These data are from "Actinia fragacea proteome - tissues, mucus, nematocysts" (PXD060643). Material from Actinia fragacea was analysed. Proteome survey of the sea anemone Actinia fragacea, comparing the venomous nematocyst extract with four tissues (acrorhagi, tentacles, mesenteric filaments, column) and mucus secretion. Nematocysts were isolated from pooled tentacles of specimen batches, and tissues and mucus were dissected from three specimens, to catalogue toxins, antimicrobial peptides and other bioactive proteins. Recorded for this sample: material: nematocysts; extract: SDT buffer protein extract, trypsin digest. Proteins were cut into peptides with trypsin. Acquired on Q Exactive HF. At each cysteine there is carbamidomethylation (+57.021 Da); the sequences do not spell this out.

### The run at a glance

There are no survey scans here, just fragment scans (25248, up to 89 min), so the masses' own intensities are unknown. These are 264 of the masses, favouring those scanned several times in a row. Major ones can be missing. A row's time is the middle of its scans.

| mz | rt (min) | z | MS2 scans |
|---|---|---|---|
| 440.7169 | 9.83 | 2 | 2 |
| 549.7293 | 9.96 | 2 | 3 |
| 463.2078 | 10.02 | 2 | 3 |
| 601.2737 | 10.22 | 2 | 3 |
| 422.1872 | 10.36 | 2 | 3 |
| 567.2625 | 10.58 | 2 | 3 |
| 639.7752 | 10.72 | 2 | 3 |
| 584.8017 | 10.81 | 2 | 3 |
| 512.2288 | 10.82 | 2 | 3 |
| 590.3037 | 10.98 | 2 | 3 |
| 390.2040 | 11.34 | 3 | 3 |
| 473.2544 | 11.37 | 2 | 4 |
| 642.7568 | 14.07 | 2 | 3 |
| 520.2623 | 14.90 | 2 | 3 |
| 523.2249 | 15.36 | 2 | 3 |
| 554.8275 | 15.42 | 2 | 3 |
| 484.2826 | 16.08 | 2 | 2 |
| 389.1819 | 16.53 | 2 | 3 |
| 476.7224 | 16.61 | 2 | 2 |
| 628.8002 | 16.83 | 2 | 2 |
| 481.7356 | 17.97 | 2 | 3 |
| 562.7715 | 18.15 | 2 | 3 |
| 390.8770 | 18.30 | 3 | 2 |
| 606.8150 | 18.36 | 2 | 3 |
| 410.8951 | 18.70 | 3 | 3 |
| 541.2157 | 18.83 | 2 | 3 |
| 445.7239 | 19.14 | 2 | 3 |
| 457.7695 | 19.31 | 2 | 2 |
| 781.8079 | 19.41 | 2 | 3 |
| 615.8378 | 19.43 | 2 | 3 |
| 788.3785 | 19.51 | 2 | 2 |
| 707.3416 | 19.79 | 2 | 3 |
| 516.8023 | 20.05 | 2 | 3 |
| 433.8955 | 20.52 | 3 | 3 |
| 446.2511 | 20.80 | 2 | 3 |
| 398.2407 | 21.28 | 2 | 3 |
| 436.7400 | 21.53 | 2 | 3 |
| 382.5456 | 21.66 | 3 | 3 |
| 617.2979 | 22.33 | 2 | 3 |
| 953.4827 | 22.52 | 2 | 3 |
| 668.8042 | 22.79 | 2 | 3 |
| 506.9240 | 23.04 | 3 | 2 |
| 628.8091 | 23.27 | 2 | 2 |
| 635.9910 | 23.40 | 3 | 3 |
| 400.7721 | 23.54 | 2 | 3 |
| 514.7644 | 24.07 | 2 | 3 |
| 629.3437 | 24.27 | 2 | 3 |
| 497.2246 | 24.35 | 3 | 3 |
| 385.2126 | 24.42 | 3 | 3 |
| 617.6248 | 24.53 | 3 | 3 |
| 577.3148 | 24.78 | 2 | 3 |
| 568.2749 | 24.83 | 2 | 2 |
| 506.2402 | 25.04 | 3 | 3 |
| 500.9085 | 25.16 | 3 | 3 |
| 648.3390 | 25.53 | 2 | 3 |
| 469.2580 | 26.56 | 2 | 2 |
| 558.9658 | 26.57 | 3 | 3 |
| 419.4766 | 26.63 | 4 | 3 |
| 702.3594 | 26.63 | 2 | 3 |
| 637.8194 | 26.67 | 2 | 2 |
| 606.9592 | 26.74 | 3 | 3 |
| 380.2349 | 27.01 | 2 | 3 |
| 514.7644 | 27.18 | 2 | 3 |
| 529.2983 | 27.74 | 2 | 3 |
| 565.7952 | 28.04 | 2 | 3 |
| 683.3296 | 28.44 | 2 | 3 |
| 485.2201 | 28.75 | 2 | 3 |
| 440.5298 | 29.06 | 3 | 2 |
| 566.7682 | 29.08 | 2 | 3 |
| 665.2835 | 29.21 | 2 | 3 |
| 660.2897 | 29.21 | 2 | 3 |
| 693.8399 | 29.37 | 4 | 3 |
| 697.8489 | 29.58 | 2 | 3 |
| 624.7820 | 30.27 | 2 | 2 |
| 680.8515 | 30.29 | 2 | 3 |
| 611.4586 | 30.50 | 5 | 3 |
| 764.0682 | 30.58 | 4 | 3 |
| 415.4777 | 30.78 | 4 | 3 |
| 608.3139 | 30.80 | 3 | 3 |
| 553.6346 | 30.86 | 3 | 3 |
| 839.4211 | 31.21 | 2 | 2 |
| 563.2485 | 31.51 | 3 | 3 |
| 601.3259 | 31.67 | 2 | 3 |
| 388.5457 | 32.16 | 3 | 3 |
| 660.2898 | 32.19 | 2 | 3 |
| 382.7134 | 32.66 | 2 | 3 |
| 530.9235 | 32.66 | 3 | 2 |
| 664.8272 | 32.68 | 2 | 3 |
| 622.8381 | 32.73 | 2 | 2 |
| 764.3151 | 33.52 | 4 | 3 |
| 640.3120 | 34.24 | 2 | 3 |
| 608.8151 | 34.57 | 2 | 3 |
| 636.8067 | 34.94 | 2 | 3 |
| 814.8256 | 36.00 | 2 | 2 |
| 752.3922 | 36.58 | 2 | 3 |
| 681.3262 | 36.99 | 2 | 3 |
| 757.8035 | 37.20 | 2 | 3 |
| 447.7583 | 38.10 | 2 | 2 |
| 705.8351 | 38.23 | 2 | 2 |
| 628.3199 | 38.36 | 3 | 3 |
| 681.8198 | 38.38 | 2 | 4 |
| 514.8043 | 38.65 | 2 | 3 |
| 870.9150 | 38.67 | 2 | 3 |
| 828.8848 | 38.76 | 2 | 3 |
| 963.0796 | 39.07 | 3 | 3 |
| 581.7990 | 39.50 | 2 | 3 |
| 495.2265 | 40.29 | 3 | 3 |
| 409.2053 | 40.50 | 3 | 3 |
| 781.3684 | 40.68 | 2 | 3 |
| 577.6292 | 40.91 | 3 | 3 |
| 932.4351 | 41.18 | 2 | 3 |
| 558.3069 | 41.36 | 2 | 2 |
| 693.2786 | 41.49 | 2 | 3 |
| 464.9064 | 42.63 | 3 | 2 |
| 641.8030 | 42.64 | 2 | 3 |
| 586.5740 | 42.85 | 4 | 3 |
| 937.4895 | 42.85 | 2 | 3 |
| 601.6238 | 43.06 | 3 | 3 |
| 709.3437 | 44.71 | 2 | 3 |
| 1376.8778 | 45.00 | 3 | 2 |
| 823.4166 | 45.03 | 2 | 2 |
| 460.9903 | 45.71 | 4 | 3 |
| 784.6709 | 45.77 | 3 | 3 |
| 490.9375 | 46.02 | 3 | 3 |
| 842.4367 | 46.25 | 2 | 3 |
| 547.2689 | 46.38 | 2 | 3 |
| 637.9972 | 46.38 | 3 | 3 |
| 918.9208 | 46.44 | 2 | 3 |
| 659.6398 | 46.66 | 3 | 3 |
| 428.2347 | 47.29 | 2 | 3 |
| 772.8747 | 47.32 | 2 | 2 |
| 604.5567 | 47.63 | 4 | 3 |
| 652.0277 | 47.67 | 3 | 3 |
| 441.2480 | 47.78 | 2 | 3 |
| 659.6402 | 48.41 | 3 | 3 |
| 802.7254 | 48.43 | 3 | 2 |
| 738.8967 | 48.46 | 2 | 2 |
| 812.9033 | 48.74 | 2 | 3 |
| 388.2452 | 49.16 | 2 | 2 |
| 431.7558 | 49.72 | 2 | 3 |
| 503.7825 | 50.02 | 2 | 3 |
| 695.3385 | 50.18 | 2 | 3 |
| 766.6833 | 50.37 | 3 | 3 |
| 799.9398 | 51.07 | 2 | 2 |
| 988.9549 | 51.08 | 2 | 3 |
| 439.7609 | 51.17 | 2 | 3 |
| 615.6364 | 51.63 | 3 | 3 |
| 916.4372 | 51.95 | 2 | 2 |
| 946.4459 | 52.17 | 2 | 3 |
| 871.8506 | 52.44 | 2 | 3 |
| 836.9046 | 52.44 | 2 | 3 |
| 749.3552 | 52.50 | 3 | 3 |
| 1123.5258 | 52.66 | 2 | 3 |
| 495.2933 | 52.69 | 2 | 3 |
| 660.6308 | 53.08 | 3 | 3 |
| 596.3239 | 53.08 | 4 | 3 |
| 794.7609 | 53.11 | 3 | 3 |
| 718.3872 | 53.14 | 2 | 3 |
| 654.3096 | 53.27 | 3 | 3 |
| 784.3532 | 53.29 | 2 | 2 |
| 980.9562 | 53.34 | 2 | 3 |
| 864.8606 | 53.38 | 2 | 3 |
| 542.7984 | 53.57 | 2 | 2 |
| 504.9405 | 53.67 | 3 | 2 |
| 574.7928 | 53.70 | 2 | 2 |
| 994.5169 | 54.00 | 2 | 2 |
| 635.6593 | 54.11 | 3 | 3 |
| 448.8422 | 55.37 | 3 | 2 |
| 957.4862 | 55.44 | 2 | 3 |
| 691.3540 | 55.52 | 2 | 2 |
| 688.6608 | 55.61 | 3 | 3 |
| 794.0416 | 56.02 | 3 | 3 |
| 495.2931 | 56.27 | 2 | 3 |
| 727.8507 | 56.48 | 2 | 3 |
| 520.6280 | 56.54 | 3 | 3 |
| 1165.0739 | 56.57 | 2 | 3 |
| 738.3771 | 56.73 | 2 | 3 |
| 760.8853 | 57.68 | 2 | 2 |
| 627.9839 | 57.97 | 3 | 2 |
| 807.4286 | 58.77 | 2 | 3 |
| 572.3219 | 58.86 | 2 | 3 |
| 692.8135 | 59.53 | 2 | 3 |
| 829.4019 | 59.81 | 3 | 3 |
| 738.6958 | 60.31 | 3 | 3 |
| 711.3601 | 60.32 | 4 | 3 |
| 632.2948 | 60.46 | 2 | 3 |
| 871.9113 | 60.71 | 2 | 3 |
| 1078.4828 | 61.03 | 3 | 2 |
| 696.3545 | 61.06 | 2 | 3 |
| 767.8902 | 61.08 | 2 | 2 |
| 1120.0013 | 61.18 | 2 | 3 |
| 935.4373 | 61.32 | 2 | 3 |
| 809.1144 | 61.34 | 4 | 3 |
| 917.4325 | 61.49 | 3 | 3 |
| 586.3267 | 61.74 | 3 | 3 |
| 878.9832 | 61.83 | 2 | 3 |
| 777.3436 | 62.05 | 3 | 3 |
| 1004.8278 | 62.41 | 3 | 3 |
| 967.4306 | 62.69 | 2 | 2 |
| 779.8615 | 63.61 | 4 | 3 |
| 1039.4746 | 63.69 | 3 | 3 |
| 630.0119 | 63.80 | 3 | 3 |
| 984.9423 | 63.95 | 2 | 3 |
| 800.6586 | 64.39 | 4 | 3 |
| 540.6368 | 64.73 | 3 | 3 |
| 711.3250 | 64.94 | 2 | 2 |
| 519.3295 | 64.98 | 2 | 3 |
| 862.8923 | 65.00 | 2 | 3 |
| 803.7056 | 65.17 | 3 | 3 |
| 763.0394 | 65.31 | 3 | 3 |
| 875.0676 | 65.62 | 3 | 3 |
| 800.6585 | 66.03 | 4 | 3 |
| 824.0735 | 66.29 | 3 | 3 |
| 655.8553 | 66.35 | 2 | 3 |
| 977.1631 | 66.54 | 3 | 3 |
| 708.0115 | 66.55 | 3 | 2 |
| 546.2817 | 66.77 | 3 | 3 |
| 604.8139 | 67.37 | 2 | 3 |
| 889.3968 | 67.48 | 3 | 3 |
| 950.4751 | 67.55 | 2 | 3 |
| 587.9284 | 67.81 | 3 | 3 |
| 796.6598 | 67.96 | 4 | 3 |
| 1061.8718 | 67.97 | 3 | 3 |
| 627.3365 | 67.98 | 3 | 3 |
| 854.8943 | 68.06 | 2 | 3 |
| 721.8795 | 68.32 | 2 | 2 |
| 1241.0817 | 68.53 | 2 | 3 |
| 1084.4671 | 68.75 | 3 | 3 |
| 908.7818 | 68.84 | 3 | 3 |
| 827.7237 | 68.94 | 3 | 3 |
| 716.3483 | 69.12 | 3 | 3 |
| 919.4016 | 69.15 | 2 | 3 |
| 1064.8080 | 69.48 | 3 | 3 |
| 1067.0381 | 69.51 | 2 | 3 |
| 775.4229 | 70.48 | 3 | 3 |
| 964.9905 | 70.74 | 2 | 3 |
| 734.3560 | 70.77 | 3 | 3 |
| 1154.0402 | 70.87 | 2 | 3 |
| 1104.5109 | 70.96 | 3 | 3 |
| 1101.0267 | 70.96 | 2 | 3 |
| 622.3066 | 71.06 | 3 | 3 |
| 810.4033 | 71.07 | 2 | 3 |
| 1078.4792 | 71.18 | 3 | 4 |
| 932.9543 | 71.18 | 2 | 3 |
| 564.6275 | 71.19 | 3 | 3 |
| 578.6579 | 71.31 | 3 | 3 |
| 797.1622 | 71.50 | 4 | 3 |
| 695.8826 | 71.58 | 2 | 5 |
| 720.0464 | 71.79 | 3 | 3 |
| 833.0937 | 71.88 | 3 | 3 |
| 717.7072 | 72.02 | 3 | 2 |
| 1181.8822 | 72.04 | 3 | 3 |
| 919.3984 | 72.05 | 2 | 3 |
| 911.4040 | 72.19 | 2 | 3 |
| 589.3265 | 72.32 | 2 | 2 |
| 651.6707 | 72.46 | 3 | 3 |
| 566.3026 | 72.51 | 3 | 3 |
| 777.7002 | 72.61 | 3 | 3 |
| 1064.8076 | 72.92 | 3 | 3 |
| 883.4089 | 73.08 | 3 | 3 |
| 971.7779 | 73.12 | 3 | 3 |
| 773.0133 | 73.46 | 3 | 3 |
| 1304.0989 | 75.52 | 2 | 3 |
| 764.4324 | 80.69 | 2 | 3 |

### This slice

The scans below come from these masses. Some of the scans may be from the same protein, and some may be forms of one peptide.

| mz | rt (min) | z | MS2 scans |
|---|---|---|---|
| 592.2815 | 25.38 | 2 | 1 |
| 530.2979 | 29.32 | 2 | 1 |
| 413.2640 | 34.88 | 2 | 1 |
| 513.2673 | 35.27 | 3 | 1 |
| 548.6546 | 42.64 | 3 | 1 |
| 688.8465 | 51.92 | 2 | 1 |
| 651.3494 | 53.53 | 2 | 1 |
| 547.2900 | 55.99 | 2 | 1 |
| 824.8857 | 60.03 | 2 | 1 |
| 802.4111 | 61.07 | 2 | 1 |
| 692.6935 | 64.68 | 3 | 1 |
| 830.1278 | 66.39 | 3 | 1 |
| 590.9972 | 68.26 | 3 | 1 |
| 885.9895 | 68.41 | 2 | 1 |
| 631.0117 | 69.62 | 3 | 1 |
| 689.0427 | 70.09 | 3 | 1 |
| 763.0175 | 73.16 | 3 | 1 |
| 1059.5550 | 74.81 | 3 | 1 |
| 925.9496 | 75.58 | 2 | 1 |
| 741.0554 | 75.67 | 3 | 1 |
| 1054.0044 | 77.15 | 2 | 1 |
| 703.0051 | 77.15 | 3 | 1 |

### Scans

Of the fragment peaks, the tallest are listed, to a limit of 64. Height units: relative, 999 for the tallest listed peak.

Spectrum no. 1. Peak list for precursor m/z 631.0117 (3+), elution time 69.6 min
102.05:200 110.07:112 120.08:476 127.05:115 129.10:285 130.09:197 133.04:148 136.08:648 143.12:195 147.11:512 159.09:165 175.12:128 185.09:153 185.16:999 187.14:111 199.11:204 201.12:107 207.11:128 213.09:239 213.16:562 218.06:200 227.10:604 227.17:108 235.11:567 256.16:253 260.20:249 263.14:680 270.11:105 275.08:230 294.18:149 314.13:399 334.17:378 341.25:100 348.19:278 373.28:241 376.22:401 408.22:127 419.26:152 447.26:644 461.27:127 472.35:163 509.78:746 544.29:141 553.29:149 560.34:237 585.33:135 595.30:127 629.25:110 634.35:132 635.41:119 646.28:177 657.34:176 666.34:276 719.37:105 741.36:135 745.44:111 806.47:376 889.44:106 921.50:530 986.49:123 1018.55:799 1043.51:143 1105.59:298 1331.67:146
Interpreted peaks: 147.11 = y1, 260.20 = y2, 373.28 = y3, 187.14 = y3++, 472.35 = y4, 635.41 = y5, 806.47 = y7, 921.50 = y8, 1018.55 = y9, 509.78 = y9++, 1105.59 = y10, 553.29 = y10++, 1331.67 = y12, 666.34 = y12++, 213.16 = b2, 376.22 = b3, 447.26 = b4, 560.34 = b5, 129.10 = y1-H2O, 130.09 = y1-NH3, 544.29 = y10-H2O++, 657.34 = y12-H2O++, 185.16 = a2, 419.26 = a4, 185.09 = int SP, 199.11 = int PE-CO, 207.11 = int YA-CO, 213.09 = int PD, 227.10 = int PE, 227.17 = int LL, 235.11 = int YA, 263.14 = int VY, 270.11 = int PDG, 314.13 = int PES, 334.17 = int VYA, 348.19 = int YAL, 646.28 = int PDGNYV, 102.05 = Imm-E, 136.08 = Imm-Y
First choice: IVYALPESPDGNYVLLK (confident, 99%)

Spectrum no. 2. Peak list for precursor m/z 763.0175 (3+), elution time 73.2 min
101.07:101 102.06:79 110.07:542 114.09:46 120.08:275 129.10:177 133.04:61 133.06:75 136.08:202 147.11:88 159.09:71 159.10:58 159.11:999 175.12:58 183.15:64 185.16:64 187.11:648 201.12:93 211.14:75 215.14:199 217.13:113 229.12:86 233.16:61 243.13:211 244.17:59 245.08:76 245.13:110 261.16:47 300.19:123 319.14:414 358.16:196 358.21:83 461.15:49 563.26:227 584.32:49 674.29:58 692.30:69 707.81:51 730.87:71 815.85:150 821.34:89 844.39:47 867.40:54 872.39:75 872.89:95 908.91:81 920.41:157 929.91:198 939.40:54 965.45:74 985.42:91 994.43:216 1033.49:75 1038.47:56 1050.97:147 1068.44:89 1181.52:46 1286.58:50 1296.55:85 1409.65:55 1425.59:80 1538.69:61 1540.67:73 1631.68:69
Interpreted peaks: 319.14 = y2, 563.26 = y4, 692.30 = y5, 821.34 = y6, 920.41 = y7, 1033.49 = y8, 707.81 = y11++, 815.85 = y13++, 872.39 = y14++, 929.91 = y15++, 994.43 = y16++, 1050.97 = y17++, 187.11 = b2, 300.19 = b3, 674.29 = y5-H2O, 985.42 = y16-H2O++, 159.11 = a2, 201.12 = int DI-CO, 215.14 = int IT, 217.13 = int PF-CO, 229.12 = int DI, 243.13 = int IE, 245.08 = int ED, 245.13 = int PF, 358.16 = int IED, 461.15 = int TDED, 102.06 = Imm-E, 110.07 = Imm-H, 120.08 = Imm-F, 136.08 = Imm-Y, 872.89 = y14++ M+1
First choice: SVIEDITDEDHLVEEPFHY (confident, 99%)

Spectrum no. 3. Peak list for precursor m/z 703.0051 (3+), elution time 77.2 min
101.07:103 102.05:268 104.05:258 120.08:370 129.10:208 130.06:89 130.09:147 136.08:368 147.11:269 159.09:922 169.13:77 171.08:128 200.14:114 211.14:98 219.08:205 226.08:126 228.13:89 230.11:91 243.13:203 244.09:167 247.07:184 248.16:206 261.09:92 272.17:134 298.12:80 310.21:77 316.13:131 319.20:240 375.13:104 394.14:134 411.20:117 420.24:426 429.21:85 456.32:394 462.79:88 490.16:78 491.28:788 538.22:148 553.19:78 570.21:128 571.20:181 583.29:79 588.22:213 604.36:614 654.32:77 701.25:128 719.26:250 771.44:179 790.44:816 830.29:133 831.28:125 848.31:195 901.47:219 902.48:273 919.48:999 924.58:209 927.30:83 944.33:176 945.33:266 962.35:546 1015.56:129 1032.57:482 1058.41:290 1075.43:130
Interpreted peaks: 147.11 = y1, 248.16 = y2, 319.20 = y3, 420.24 = y4, 491.28 = y5, 604.36 = y6, 790.44 = y7, 919.48 = y8, 1032.57 = y9, 230.11 = b2, 588.22 = b5, 719.26 = b6, 848.31 = b7, 962.35 = b8, 1075.43 = b9, 129.10 = y1-H2O, 130.09 = y1-NH3, 901.47 = y8-H2O, 570.21 = b5-H2O, 571.20 = b5-NH3, 701.25 = b6-H2O, 830.29 = b7-H2O, 831.28 = b7-NH3, 944.33 = b8-H2O, 945.33 = b8-NH3, 1058.41 = b9-NH3, 101.07 = a1, 200.14 = int NL-CO, 219.08 = int DM-CO, 226.08 = int NE-H2O, 228.13 = int NL, 243.13 = int LE, 244.09 = int NE, 247.07 = int DM, 261.09 = int ME, 298.12 = int EW-H2O, 316.13 = int EW, 375.13 = int MEN, 411.20 = int LEW-H2O, 429.21 = int LEW, 490.16 = int NEDM, 102.05 = Imm-E, 104.05 = Imm-M, 159.09 = Imm-W
First choice: QTNEDMENLLEWIATATK (confident, 99%)

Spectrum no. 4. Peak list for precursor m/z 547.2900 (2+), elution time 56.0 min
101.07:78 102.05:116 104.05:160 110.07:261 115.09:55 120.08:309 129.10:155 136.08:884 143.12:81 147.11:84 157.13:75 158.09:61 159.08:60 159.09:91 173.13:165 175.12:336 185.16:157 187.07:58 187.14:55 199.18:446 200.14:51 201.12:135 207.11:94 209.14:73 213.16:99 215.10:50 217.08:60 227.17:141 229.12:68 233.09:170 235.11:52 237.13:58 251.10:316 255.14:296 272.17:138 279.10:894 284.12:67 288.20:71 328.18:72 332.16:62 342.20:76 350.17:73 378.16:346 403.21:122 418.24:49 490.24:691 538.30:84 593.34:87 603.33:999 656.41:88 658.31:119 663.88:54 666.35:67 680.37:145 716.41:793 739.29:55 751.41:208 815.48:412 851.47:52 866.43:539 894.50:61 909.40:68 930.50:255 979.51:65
Interpreted peaks: 175.12 = y1, 272.17 = y2, 403.21 = y3, 490.24 = y4, 603.33 = y5, 716.41 = y6, 815.48 = y7, 930.50 = y8, 279.10 = b2, 378.16 = b3, 158.09 = y1-NH3, 255.14 = y2-NH3, 251.10 = a2, 350.17 = a3, 173.13 = int LS-CO, 185.16 = int VL-CO, 201.12 = int LS, 213.16 = int VL, 215.10 = int DV, 328.18 = int DVL, 104.05 = Imm-M, 136.08 = Imm-Y
First choice: YDVLLSMPR (confident, 99%)
Likely co-fragmented peptide: LLDASTFIGR [z=2] - 227.17 = b2, 342.20 = b3, 593.34 = y5, 680.37 = y6, 751.41 = y7, 866.43 = y8, 979.51 = y9

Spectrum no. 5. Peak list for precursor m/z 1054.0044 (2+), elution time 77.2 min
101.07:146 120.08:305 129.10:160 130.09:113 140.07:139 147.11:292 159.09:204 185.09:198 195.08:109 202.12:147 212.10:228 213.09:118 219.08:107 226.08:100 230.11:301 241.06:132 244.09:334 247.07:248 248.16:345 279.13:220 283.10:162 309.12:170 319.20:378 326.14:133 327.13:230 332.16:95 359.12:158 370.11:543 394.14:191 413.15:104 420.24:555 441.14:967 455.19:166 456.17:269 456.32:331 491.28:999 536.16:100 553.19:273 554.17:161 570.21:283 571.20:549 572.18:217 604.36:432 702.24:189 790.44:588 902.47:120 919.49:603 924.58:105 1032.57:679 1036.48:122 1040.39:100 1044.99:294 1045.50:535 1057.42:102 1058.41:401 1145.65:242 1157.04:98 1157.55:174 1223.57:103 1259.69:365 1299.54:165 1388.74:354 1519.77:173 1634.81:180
Same neutral mass as scan 3, at another charge and at about the same time. Recurring here: scan 3's y2, y3, y4, y5, y6, y7, y8 and y9.
Interpreted peaks: 147.11 = y1, 248.16 = y2, 319.20 = y3, 420.24 = y4, 491.28 = y5, 604.36 = y6, 790.44 = y7, 919.49 = y8, 1032.57 = y9, 1145.65 = y10, 1259.69 = y11, 1388.74 = y12, 1519.77 = y13, 1634.81 = y14, 230.11 = b2, 129.10 = y1-H2O, 130.09 = y1-NH3, 212.10 = b2-H2O, 213.09 = b2-NH3, 326.14 = b3-H2O, 327.13 = b3-NH3, 455.19 = b4-H2O, 456.17 = b4-NH3, 570.21 = b5-H2O, 571.20 = b5-NH3, 702.24 = b6-NH3, 1057.42 = b9-H2O, 1058.41 = b9-NH3, 1299.54 = b11-H2O, 101.07 = a1, 202.12 = a2, 1044.99 = parent-H2O++, 219.08 = int DM-CO, 226.08 = int NE-H2O, 244.09 = int NE, 247.07 = int DM, 359.12 = int NED, 159.09 = Imm-W, 1045.50 = parent-H2O++ M+1
First choice: QTNEDMENLLEWIATATK (confident, 99%)

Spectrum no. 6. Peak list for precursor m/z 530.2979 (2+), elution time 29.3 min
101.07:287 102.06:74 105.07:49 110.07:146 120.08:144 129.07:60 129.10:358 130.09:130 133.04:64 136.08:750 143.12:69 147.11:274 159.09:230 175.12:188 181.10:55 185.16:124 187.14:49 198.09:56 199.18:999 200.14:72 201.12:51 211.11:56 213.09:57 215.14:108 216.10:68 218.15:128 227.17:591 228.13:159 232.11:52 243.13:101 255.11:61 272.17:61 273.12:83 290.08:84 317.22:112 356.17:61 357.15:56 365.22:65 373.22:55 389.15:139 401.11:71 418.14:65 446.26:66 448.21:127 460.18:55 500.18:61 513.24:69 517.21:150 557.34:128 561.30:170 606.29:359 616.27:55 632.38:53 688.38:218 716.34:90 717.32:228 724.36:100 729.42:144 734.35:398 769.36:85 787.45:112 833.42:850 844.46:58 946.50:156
Interpreted peaks: 147.11 = y1, 218.15 = y2, 317.22 = y3, 446.26 = y4, 606.29 = y5, 734.35 = y6, 833.42 = y7, 946.50 = y8, 227.17 = b2, 129.10 = y1-H2O, 130.09 = y1-NH3, 200.14 = y2-H2O, 201.12 = y2-NH3, 716.34 = y6-H2O, 717.32 = y6-NH3, 199.18 = a2, 228.13 = int VQ, 290.08 = int CE, 389.15 = int CEV, 418.14 = int QCE, 460.18 = int CEVA, 517.21 = int VQCE, 101.07 = Imm-Q, 102.06 = Imm-E, 133.04 = Imm-C(cam)
First choice: LLVQCEVAK (confident, 99%)

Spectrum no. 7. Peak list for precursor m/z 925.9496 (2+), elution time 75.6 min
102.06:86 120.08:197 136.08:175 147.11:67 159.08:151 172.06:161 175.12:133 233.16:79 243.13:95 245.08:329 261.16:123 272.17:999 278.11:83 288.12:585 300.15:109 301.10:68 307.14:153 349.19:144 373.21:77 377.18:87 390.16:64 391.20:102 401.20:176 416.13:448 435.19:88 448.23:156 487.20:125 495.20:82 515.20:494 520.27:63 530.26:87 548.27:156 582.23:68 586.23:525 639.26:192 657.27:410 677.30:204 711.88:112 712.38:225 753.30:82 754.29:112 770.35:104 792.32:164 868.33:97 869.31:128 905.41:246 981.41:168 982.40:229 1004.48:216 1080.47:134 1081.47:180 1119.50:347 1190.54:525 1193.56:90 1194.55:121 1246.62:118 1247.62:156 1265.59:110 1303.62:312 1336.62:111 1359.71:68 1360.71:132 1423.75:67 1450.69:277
Interpreted peaks: 175.12 = y1, 448.23 = y3, 677.30 = y5, 792.32 = y6, 905.41 = y7, 1004.48 = y8, 1119.50 = y9, 1190.54 = y10, 1303.62 = y11, 1450.69 = y12, 159.08 = b2, 288.12 = b3, 401.20 = b4, 548.27 = b5, 530.26 = b5-H2O, 373.21 = a4, 520.27 = a5, 300.15 = int GEI, 102.06 = Imm-E, 120.08 = Imm-F
First choice: TGEIFLADVIDNDSWR (confident, 99%)

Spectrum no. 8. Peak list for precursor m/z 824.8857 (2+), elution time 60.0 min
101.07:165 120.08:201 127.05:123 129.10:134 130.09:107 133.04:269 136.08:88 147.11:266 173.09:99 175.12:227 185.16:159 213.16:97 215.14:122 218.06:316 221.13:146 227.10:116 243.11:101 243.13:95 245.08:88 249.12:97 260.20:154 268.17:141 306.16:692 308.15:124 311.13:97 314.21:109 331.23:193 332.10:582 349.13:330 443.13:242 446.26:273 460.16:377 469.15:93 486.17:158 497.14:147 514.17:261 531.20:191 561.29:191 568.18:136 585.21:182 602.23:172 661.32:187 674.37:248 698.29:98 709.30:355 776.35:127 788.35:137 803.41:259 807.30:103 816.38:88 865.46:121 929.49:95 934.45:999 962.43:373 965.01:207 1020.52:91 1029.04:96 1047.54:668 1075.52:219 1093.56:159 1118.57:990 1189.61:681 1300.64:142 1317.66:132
Interpreted peaks: 147.11 = y1, 260.20 = y2, 331.23 = y3, 446.26 = y4, 561.29 = y5, 674.37 = y6, 803.41 = y7, 934.45 = y8, 1047.54 = y9, 1118.57 = y10, 1189.61 = y11, 1317.66 = y12, 218.06 = b2, 332.10 = b3, 460.16 = b4, 531.20 = b5, 602.23 = b6, 129.10 = y1-H2O, 130.09 = y1-NH3, 314.21 = y3-NH3, 1300.64 = y12-NH3, 443.13 = b4-NH3, 514.17 = b5-NH3, 585.21 = b6-NH3, 698.29 = b7-NH3, 133.04 = a1, 816.38 = parent-NH3++, 215.14 = int EL-CO, 243.11 = int NQ, 243.13 = int EL, 101.07 = Imm-Q
First choice: CGNQAAIMELDDALK (confident, 99%)

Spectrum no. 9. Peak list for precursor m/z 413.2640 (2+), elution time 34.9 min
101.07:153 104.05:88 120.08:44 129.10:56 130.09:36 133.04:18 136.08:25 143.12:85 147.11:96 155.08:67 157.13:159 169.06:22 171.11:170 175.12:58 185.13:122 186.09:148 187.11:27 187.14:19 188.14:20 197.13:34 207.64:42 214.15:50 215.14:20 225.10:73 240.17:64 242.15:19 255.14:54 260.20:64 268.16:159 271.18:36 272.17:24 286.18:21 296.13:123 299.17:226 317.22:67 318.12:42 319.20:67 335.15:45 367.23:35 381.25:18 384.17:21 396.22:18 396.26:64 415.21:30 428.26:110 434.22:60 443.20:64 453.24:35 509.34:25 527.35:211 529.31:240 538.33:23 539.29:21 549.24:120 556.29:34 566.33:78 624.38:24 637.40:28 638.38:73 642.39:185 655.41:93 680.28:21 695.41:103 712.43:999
Interpreted peaks: 147.11 = y1, 260.20 = y2, 712.43 = y7, 453.24 = b5, 566.33 = b6, 129.10 = y1-H2O, 130.09 = y1-NH3, 695.41 = y7-NH3, 538.33 = a6, 242.15 = int GAL
First choice: IPNGALLK (possible, 60%); or another sequence or form (possible, 40%)

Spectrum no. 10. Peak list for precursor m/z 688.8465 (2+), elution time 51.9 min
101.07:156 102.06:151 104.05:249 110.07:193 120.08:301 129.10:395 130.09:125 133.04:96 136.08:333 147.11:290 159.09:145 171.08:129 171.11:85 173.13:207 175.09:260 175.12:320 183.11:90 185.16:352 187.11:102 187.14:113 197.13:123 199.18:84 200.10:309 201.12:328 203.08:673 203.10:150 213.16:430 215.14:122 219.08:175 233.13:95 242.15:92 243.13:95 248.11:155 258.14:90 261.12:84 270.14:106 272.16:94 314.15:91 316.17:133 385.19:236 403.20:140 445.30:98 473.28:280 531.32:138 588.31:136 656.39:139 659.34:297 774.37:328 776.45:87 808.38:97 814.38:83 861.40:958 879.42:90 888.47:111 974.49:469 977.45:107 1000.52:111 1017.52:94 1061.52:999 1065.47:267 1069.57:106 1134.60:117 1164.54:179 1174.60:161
Interpreted peaks: 175.12 = y1, 473.28 = y4, 588.31 = y5, 659.34 = y6, 774.37 = y7, 861.40 = y8, 974.49 = y9, 1061.52 = y10, 1174.60 = y11, 203.08 = b2, 316.17 = b3, 403.20 = b4, 385.19 = b4-H2O, 175.09 = a2, 173.13 = int IS-CO, 183.11 = int IS-H2O, 201.12 = int IS, 272.16 = int AIS, 104.05 = Imm-M
First choice: MAISLSDADANLR (confident, 99%)

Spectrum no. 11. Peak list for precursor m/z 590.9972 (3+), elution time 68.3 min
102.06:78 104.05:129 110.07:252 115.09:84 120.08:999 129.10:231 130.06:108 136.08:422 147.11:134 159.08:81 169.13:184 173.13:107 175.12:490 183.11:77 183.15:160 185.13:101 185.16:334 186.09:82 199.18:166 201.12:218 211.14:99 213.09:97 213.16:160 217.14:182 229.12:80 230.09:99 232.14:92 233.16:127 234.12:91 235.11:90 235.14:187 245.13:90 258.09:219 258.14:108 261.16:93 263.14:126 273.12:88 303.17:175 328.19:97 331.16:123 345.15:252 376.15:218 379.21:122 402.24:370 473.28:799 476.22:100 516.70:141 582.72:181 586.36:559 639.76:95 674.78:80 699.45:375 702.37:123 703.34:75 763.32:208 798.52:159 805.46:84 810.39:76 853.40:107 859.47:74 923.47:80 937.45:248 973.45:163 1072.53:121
Interpreted peaks: 175.12 = y1, 232.14 = y2, 303.17 = y3, 402.24 = y4, 473.28 = y5, 586.36 = y6, 699.45 = y7, 798.52 = y8, 263.14 = b2, 763.32 = b7, 973.45 = b9, 1072.53 = b10, 245.13 = b2-H2O, 235.14 = a2, 102.06 = Imm-E, 136.08 = Imm-Y
First choice: VYEGQGEPLVIIAVAGR (confident, 99%)

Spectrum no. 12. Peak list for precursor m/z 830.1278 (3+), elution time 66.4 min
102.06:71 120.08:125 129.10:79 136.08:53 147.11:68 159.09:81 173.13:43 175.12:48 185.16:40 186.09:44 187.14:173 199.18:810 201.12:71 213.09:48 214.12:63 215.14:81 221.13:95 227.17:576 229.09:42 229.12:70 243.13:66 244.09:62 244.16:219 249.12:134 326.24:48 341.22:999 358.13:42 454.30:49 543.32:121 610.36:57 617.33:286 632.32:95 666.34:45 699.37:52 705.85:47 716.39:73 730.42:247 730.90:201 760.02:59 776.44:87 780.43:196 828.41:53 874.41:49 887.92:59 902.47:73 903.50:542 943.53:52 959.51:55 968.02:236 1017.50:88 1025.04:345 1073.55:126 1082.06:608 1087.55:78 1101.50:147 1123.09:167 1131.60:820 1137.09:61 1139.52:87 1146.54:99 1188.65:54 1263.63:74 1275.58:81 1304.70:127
Interpreted peaks: 175.12 = y1, 617.33 = y6, 730.42 = y7, 943.53 = y9, 1304.70 = y12, 730.90 = y13++, 780.43 = y14++, 903.50 = y16++, 968.02 = y17++, 1025.04 = y18++, 1082.06 = y19++, 1131.60 = y20++, 227.17 = b2, 326.24 = b3, 959.51 = y17-NH3++, 1073.55 = y19-NH3++, 1123.09 = y20-NH3++, 666.34 = b6-NH3, 199.18 = a2, 187.14 = int TI-CO, 214.12 = int VN, 215.14 = int TI, 229.09 = int NN, 244.09 = int NQ(+0.98), 358.13 = int NNQ(+0.98), 120.08 = Imm-F, 136.08 = Imm-Y
First choice: LIVNNQ(+0.98)FVVRPTYNVIGTINGR (probable, 95%)

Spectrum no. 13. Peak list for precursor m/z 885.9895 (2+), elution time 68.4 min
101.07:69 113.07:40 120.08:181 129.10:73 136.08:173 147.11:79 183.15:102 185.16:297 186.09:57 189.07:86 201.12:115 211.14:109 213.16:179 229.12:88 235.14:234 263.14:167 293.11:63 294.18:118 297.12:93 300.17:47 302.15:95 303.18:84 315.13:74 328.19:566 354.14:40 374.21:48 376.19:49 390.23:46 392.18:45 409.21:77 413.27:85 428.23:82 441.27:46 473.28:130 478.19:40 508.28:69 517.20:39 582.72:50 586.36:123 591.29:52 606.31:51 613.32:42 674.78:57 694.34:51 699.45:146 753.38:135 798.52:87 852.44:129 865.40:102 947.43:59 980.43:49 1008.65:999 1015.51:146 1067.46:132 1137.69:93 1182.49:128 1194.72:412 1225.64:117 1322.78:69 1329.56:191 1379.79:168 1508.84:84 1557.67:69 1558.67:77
Same neutral mass as scan 11, in a different charge state and at about the same time. Recurring here: that scan's b2, y3, y5, y6, y7 and y8.
Interpreted peaks: 303.18 = y3, 473.28 = y5, 586.36 = y6, 699.45 = y7, 798.52 = y8, 1008.65 = y10, 1137.69 = y11, 1194.72 = y12, 1322.78 = y13, 1379.79 = y14, 1508.84 = y15, 263.14 = b2, 392.18 = b3, 235.14 = a2, 297.12 = int EGQ-H2O, 315.13 = int EGQ, 478.19 = int YEGQ, 101.07 = Imm-Q, 136.08 = Imm-Y
First choice: VYEGQGEPLVIIAVAGR (confident, 99%)

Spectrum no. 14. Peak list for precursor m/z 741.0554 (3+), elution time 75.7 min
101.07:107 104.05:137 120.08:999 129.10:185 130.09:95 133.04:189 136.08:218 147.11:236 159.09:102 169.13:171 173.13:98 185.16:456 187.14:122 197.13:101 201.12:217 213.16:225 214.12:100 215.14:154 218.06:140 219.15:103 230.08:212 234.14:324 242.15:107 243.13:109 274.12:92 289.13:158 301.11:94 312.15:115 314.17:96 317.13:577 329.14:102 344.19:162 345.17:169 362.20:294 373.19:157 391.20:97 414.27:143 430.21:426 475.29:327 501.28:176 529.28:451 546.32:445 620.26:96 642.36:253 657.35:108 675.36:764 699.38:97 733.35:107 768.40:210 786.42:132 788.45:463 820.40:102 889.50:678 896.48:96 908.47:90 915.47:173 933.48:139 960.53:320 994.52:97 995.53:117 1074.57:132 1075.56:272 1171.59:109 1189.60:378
Interpreted peaks: 147.11 = y1, 234.14 = y2, 362.20 = y3, 475.29 = y4, 546.32 = y5, 675.36 = y6, 788.45 = y7, 889.50 = y8, 960.53 = y9, 1075.56 = y10, 1189.60 = y11, 896.48 = y17++, 213.16 = b2, 373.19 = b3, 430.21 = b4, 529.28 = b5, 642.36 = b6, 699.38 = b7, 786.42 = b8, 933.48 = b9, 129.10 = y1-H2O, 130.09 = y1-NH3, 344.19 = y3-H2O, 345.17 = y3-NH3, 657.35 = y6-H2O, 1171.59 = y11-H2O, 768.40 = b8-H2O, 915.47 = b9-H2O, 185.16 = a2, 501.28 = a5, 187.14 = int TL-CO, 197.13 = int TL-H2O, 214.12 = int VN, 215.14 = int TL, 218.06 = int CG, 230.08 = int ND, 242.15 = int LQ, 243.13 = int LE, 301.11 = int NDA, 314.17 = int LEA, 317.13 = int VCG, 329.14 = int VND, 391.20 = int GSFV, 101.07 = Imm-Q, 120.08 = Imm-F, 133.04 = Imm-C(cam)
First choice: LVCGVIGSFVNDATLEALQSK (confident, 99%)

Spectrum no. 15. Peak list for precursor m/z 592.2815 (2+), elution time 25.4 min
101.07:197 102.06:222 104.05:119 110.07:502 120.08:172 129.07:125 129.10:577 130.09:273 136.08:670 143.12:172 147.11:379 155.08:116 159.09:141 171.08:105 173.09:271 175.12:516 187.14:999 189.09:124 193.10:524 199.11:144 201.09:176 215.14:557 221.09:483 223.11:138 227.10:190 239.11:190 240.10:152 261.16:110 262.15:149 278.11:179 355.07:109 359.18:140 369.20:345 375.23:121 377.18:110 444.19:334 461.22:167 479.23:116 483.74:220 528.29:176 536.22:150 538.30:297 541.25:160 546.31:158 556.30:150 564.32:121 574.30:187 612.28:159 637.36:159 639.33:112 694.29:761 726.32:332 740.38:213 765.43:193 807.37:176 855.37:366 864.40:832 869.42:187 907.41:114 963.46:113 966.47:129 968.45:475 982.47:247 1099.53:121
Interpreted peaks: 175.12 = y1, 262.15 = y2, 375.23 = y3, 538.30 = y4, 637.36 = y5, 765.43 = y6, 982.47 = y8, 201.09 = b2, 240.10 = b3-H2O, 173.09 = a2, 101.07 = Imm-Q, 102.06 = Imm-E, 136.08 = Imm-Y
First choice: AEGCQVYLSR with an M+1 precursor (confident, 99%)

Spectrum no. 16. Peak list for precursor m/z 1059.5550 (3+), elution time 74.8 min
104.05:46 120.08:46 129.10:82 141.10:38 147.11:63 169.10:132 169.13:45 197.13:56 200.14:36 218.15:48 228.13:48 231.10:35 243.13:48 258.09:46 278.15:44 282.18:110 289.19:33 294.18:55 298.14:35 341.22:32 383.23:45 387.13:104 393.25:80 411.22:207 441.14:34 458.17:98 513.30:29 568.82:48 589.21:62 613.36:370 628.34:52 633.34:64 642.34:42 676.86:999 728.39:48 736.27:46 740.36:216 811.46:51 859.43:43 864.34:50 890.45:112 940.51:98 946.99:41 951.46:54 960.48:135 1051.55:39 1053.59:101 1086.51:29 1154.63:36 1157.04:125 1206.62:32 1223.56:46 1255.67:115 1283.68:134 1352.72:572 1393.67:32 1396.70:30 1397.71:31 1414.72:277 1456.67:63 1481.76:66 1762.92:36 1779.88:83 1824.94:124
Interpreted peaks: 147.11 = y1, 218.15 = y2, 289.19 = y3, 613.36 = y6, 728.39 = y7, 859.43 = y8, 513.30 = b5, 811.46 = b8, 940.51 = b9, 1053.59 = b10, 129.10 = y1-H2O, 200.14 = y2-H2O, 104.05 = Imm-M
First choice: KLVGDANLEIIEMPALEPPAVN(+0.98)MDPNLAAK with an M+2 precursor (likely, 70%); or KLVGDANLEIIEMPALEPPAVNMDPNLAAK with an M+3 precursor (unlikely, 20%)
Deamidation and a 13C precursor both add about 1 Da.

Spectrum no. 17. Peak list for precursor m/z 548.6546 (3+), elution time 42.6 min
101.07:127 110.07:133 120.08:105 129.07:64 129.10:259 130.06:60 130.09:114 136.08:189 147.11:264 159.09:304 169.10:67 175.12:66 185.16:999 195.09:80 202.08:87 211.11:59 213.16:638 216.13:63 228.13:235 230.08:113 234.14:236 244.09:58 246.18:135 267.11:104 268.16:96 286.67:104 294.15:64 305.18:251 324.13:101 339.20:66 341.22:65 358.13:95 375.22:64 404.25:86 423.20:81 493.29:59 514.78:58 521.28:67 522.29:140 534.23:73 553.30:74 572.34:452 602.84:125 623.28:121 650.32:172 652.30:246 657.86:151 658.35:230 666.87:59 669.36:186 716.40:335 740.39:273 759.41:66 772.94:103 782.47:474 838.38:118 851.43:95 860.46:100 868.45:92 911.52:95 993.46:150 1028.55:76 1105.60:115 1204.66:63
Interpreted peaks: 147.11 = y1, 234.14 = y2, 305.18 = y3, 404.25 = y4, 572.34 = y6, 286.67 = y6++, 782.47 = y8, 911.52 = y9, 1105.60 = y11, 553.30 = y11++, 1204.66 = y12, 602.84 = y12++, 666.87 = y13++, 716.40 = y14++, 772.94 = y15++, 213.16 = b2, 129.10 = y1-H2O, 130.09 = y1-NH3, 216.13 = y2-H2O, 657.86 = y13-H2O++, 658.35 = y13-NH3++, 185.16 = a2, 169.10 = int PA, 195.09 = int GH, 228.13 = int VQ, 267.11 = int HE, 268.16 = int PAV, 294.15 = int VGH, 324.13 = int GHE, 339.20 = int PAVA, 341.22 = int LVQ, 423.20 = int VGHE, 101.07 = Imm-Q, 110.07 = Imm-H
First choice: VLVQVGHEPLPAVASK (confident, 99%)

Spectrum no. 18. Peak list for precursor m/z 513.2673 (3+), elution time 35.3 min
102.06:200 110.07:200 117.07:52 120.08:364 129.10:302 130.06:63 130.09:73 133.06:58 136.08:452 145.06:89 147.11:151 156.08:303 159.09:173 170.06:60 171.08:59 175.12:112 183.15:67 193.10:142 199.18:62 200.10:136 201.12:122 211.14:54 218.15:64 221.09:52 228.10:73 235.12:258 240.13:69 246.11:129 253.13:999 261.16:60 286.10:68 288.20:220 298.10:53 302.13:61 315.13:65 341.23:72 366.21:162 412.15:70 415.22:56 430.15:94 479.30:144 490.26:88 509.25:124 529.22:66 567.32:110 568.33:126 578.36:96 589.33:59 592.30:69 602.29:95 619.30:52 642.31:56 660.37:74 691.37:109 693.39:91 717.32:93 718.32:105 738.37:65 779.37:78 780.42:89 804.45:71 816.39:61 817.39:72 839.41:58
Interpreted peaks: no assignments
First choice: unassigned

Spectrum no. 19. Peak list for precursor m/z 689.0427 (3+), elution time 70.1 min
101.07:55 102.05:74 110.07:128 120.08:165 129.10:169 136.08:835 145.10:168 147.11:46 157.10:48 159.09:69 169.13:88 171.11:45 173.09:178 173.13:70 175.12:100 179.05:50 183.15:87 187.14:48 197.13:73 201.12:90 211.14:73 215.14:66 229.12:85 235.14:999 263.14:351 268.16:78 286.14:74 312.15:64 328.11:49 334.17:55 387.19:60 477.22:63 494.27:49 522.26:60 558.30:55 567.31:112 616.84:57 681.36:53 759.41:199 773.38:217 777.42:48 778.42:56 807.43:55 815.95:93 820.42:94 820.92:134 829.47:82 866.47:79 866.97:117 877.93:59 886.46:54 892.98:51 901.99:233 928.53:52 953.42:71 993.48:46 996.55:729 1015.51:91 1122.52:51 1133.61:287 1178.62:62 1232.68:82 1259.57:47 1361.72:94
Interpreted peaks: no assignments
First choice: unassigned

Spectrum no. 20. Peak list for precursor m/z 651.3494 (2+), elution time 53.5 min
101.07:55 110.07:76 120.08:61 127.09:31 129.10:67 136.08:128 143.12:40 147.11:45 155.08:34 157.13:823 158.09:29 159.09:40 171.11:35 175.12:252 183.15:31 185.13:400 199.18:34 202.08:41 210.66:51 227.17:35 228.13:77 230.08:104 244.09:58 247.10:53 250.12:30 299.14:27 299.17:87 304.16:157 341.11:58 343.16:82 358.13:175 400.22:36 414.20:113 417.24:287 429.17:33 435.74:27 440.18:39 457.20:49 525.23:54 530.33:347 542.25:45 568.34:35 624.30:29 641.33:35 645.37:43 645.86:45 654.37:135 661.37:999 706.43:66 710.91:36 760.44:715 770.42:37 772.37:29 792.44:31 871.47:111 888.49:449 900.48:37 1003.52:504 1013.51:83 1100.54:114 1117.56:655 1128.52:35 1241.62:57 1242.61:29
Interpreted peaks: 175.12 = y1, 304.16 = y2, 417.24 = y3, 530.33 = y4, 661.37 = y5, 760.44 = y6, 888.49 = y7, 1003.52 = y8, 1117.56 = y9, 185.13 = b2, 299.17 = b3, 414.20 = b4, 542.25 = b5, 641.33 = b6, 772.37 = b7, 158.09 = y1-NH3, 400.22 = y3-NH3, 871.47 = y7-NH3, 435.74 = y7-H2O++, 1100.54 = y9-NH3, 525.23 = b5-NH3, 624.30 = b6-NH3, 157.13 = a2, 199.18 = int LL-CO, 202.08 = int ND-CO, 227.17 = int LL, 228.13 = int LN, 230.08 = int ND, 244.09 = int DQ, 343.16 = int LND, 358.13 = int NDQ, 457.20 = int NDQV, 101.07 = Imm-Q
First choice: ALNDQVMLLER (confident, 99%)

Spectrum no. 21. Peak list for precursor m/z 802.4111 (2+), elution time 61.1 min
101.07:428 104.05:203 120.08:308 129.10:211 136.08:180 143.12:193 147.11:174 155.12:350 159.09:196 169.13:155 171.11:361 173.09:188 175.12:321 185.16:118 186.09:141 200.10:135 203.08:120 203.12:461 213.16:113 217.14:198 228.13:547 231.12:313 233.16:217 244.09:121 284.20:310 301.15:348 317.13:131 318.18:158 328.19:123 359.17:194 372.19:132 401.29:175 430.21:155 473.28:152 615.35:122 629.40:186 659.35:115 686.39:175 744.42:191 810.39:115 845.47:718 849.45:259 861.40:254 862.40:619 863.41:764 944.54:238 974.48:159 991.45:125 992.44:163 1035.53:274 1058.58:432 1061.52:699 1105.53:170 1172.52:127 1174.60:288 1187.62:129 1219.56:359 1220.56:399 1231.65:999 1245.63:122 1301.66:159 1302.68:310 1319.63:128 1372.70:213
Against scan 10, the neutral mass is about 227.13 Da heavier. The peaks in common include scan 10's y1, y4, y6, y8, y9, y10 and y11. Moved by the same mass: that scan's b2 to 430.21 (b4 here).
Interpreted peaks: 175.12 = y1, 473.28 = y4, 659.35 = y6, 861.40 = y8, 974.48 = y9, 1061.52 = y10, 1174.60 = y11, 1245.63 = y12, 228.13 = b2, 359.17 = b3, 430.21 = b4, 104.05 = Imm-M
First choice: LNMAISLSDADANLR (confident, 99%)

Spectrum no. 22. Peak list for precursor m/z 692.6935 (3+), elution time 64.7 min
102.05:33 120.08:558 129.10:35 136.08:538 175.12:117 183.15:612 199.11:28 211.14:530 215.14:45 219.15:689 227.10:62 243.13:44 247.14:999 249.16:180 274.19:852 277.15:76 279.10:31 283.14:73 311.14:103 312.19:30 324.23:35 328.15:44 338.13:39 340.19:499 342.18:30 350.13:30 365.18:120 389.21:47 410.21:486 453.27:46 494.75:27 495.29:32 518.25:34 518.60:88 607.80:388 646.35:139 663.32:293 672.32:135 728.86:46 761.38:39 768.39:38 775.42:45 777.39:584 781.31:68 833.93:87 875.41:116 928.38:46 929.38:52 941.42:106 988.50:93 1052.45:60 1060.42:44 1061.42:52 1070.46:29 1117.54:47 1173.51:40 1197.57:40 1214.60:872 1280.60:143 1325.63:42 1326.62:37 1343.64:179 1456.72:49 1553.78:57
Interpreted peaks: 175.12 = y1, 274.19 = y2, 389.21 = y3, 518.25 = y4, 646.35 = y5, 761.38 = y6, 875.41 = y7, 988.50 = y8, 494.75 = y8++, 1117.54 = y9, 1214.60 = y10, 607.80 = y10++, 1343.64 = y11, 672.32 = y11++, 1456.72 = y12, 728.86 = y12++, 1553.78 = y13, 777.39 = y13++, 833.93 = y14++, 247.14 = b2, 410.21 = b3, 1197.57 = y10-NH3, 1325.63 = y11-H2O, 1326.62 = y11-NH3, 663.32 = y11-H2O++, 768.39 = y13-H2O++, 219.15 = a2, 183.15 = int LP-CO, 199.11 = int EP-CO, 211.14 = int LP, 215.14 = int IE-CO, 227.10 = int EP, 243.13 = int IE, 249.16 = int YL-CO, 277.15 = int YL, 283.14 = int FY-CO, 311.14 = int FY, 324.23 = int LPI, 340.19 = int PIE, 453.27 = int LPIE, 102.05 = Imm-E, 120.08 = Imm-F, 136.08 = Imm-Y
First choice: VFYLPIEPELNDKEDVR (confident, 99%)

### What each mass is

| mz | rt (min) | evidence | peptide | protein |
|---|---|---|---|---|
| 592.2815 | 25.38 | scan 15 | AEGCQVYLSR with an M+1 precursor | dCMP deaminase (A0A6P8ITV8) |
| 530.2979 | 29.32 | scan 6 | LLVQCEVAK | dCMP deaminase (A0A6P8ITV8) |
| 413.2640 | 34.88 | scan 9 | IPNGALLK (uncertain) | - |
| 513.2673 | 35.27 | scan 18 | unknown | - |
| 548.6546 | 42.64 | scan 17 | VLVQVGHEPLPAVASK | Mitochondrial carrier homolog 2-like (A0A6P8HDF0) |
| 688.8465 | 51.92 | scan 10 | MAISLSDADANLR | Multifunctional protein ADE2-like (A0A6P8HPG3) |
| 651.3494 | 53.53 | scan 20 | ALNDQVMLLER | glutamate carboxypeptidase II (A0A6P8IWW8) |
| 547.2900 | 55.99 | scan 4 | YDVLLSMPR | glutamate carboxypeptidase II (A0A6P8IWW8) |
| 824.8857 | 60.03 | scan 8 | CGNQAAIMELDDALK | Serine/threonine-protein phosphatase (A0A6P8J538) |
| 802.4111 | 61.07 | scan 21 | LNMAISLSDADANLR | Multifunctional protein ADE2-like (A0A6P8HPG3) |
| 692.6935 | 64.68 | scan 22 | VFYLPIEPELNDKEDVR | dCMP deaminase (A0A6P8ITV8) |
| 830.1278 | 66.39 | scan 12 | LIVNNQ(+0.98)FVVRPTYNVIGTINGR | glutamate carboxypeptidase II (A0A6P8IWW8) |
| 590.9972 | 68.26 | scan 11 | VYEGQGEPLVIIAVAGR | Multifunctional protein ADE2-like (A0A6P8HPG3) |
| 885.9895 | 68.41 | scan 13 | VYEGQGEPLVIIAVAGR | Multifunctional protein ADE2-like (A0A6P8HPG3) |
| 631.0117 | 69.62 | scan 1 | IVYALPESPDGNYVLLK | Multifunctional protein ADE2-like (A0A6P8HPG3) |
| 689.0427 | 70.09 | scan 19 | unknown | - |
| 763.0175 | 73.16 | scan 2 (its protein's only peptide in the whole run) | SVIEDITDEDHLVEEPFHY | Uncharacterized protein C1orf50 homolog (A0A6P8H861) (rests on one peptide) |
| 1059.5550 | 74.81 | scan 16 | KLVGDANLEIIEMPALEPPAVN(+0.98)MDPNLAAK with an M+2 precursor (uncertain) | GTP-binding nuclear protein (A0A6P8HA70) |
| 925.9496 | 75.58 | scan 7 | TGEIFLADVIDNDSWR | Multifunctional protein ADE2-like (A0A6P8HPG3) |
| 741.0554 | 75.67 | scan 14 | LVCGVIGSFVNDATLEALQSK | Mitochondrial carrier homolog 2-like (A0A6P8HDF0) |
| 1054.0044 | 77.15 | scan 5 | QTNEDMENLLEWIATATK | dCMP deaminase (A0A6P8ITV8) |
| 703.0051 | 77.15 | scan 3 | QTNEDMENLLEWIATATK | dCMP deaminase (A0A6P8ITV8) |

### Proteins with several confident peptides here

- Scans 1, 7, 10, 11, 13 and 21: 5 peptides of Multifunctional protein ADE2-like (LOC116293642, A0A6P8HPG3, Actinia tenebrosa). These scans cover residues 25-41, 209-224, 323-339 and 415-429 of its 432 residues.
- Scans 3, 5, 6, 15 and 22: 4 peptides of dCMP deaminase (LOC116304817, A0A6P8ITV8, Actinia tenebrosa). These scans cover residues 110-119, 128-153 and 235-252 of its 462 residues.
- Scans 4, 12 and 20: 3 peptides of glutamate carboxypeptidase II (LOC116305801, A0A6P8IWW8, Actinia tenebrosa). These scans cover residues 127-135, 354-375 and 664-674 of its 747 residues.
- Scans 14 and 17: 2 peptides of Mitochondrial carrier homolog 2-like (LOC116290744, A0A6P8HDF0, Actinia tenebrosa). These scans cover residues 40-55 and 92-112 of its 311 residues.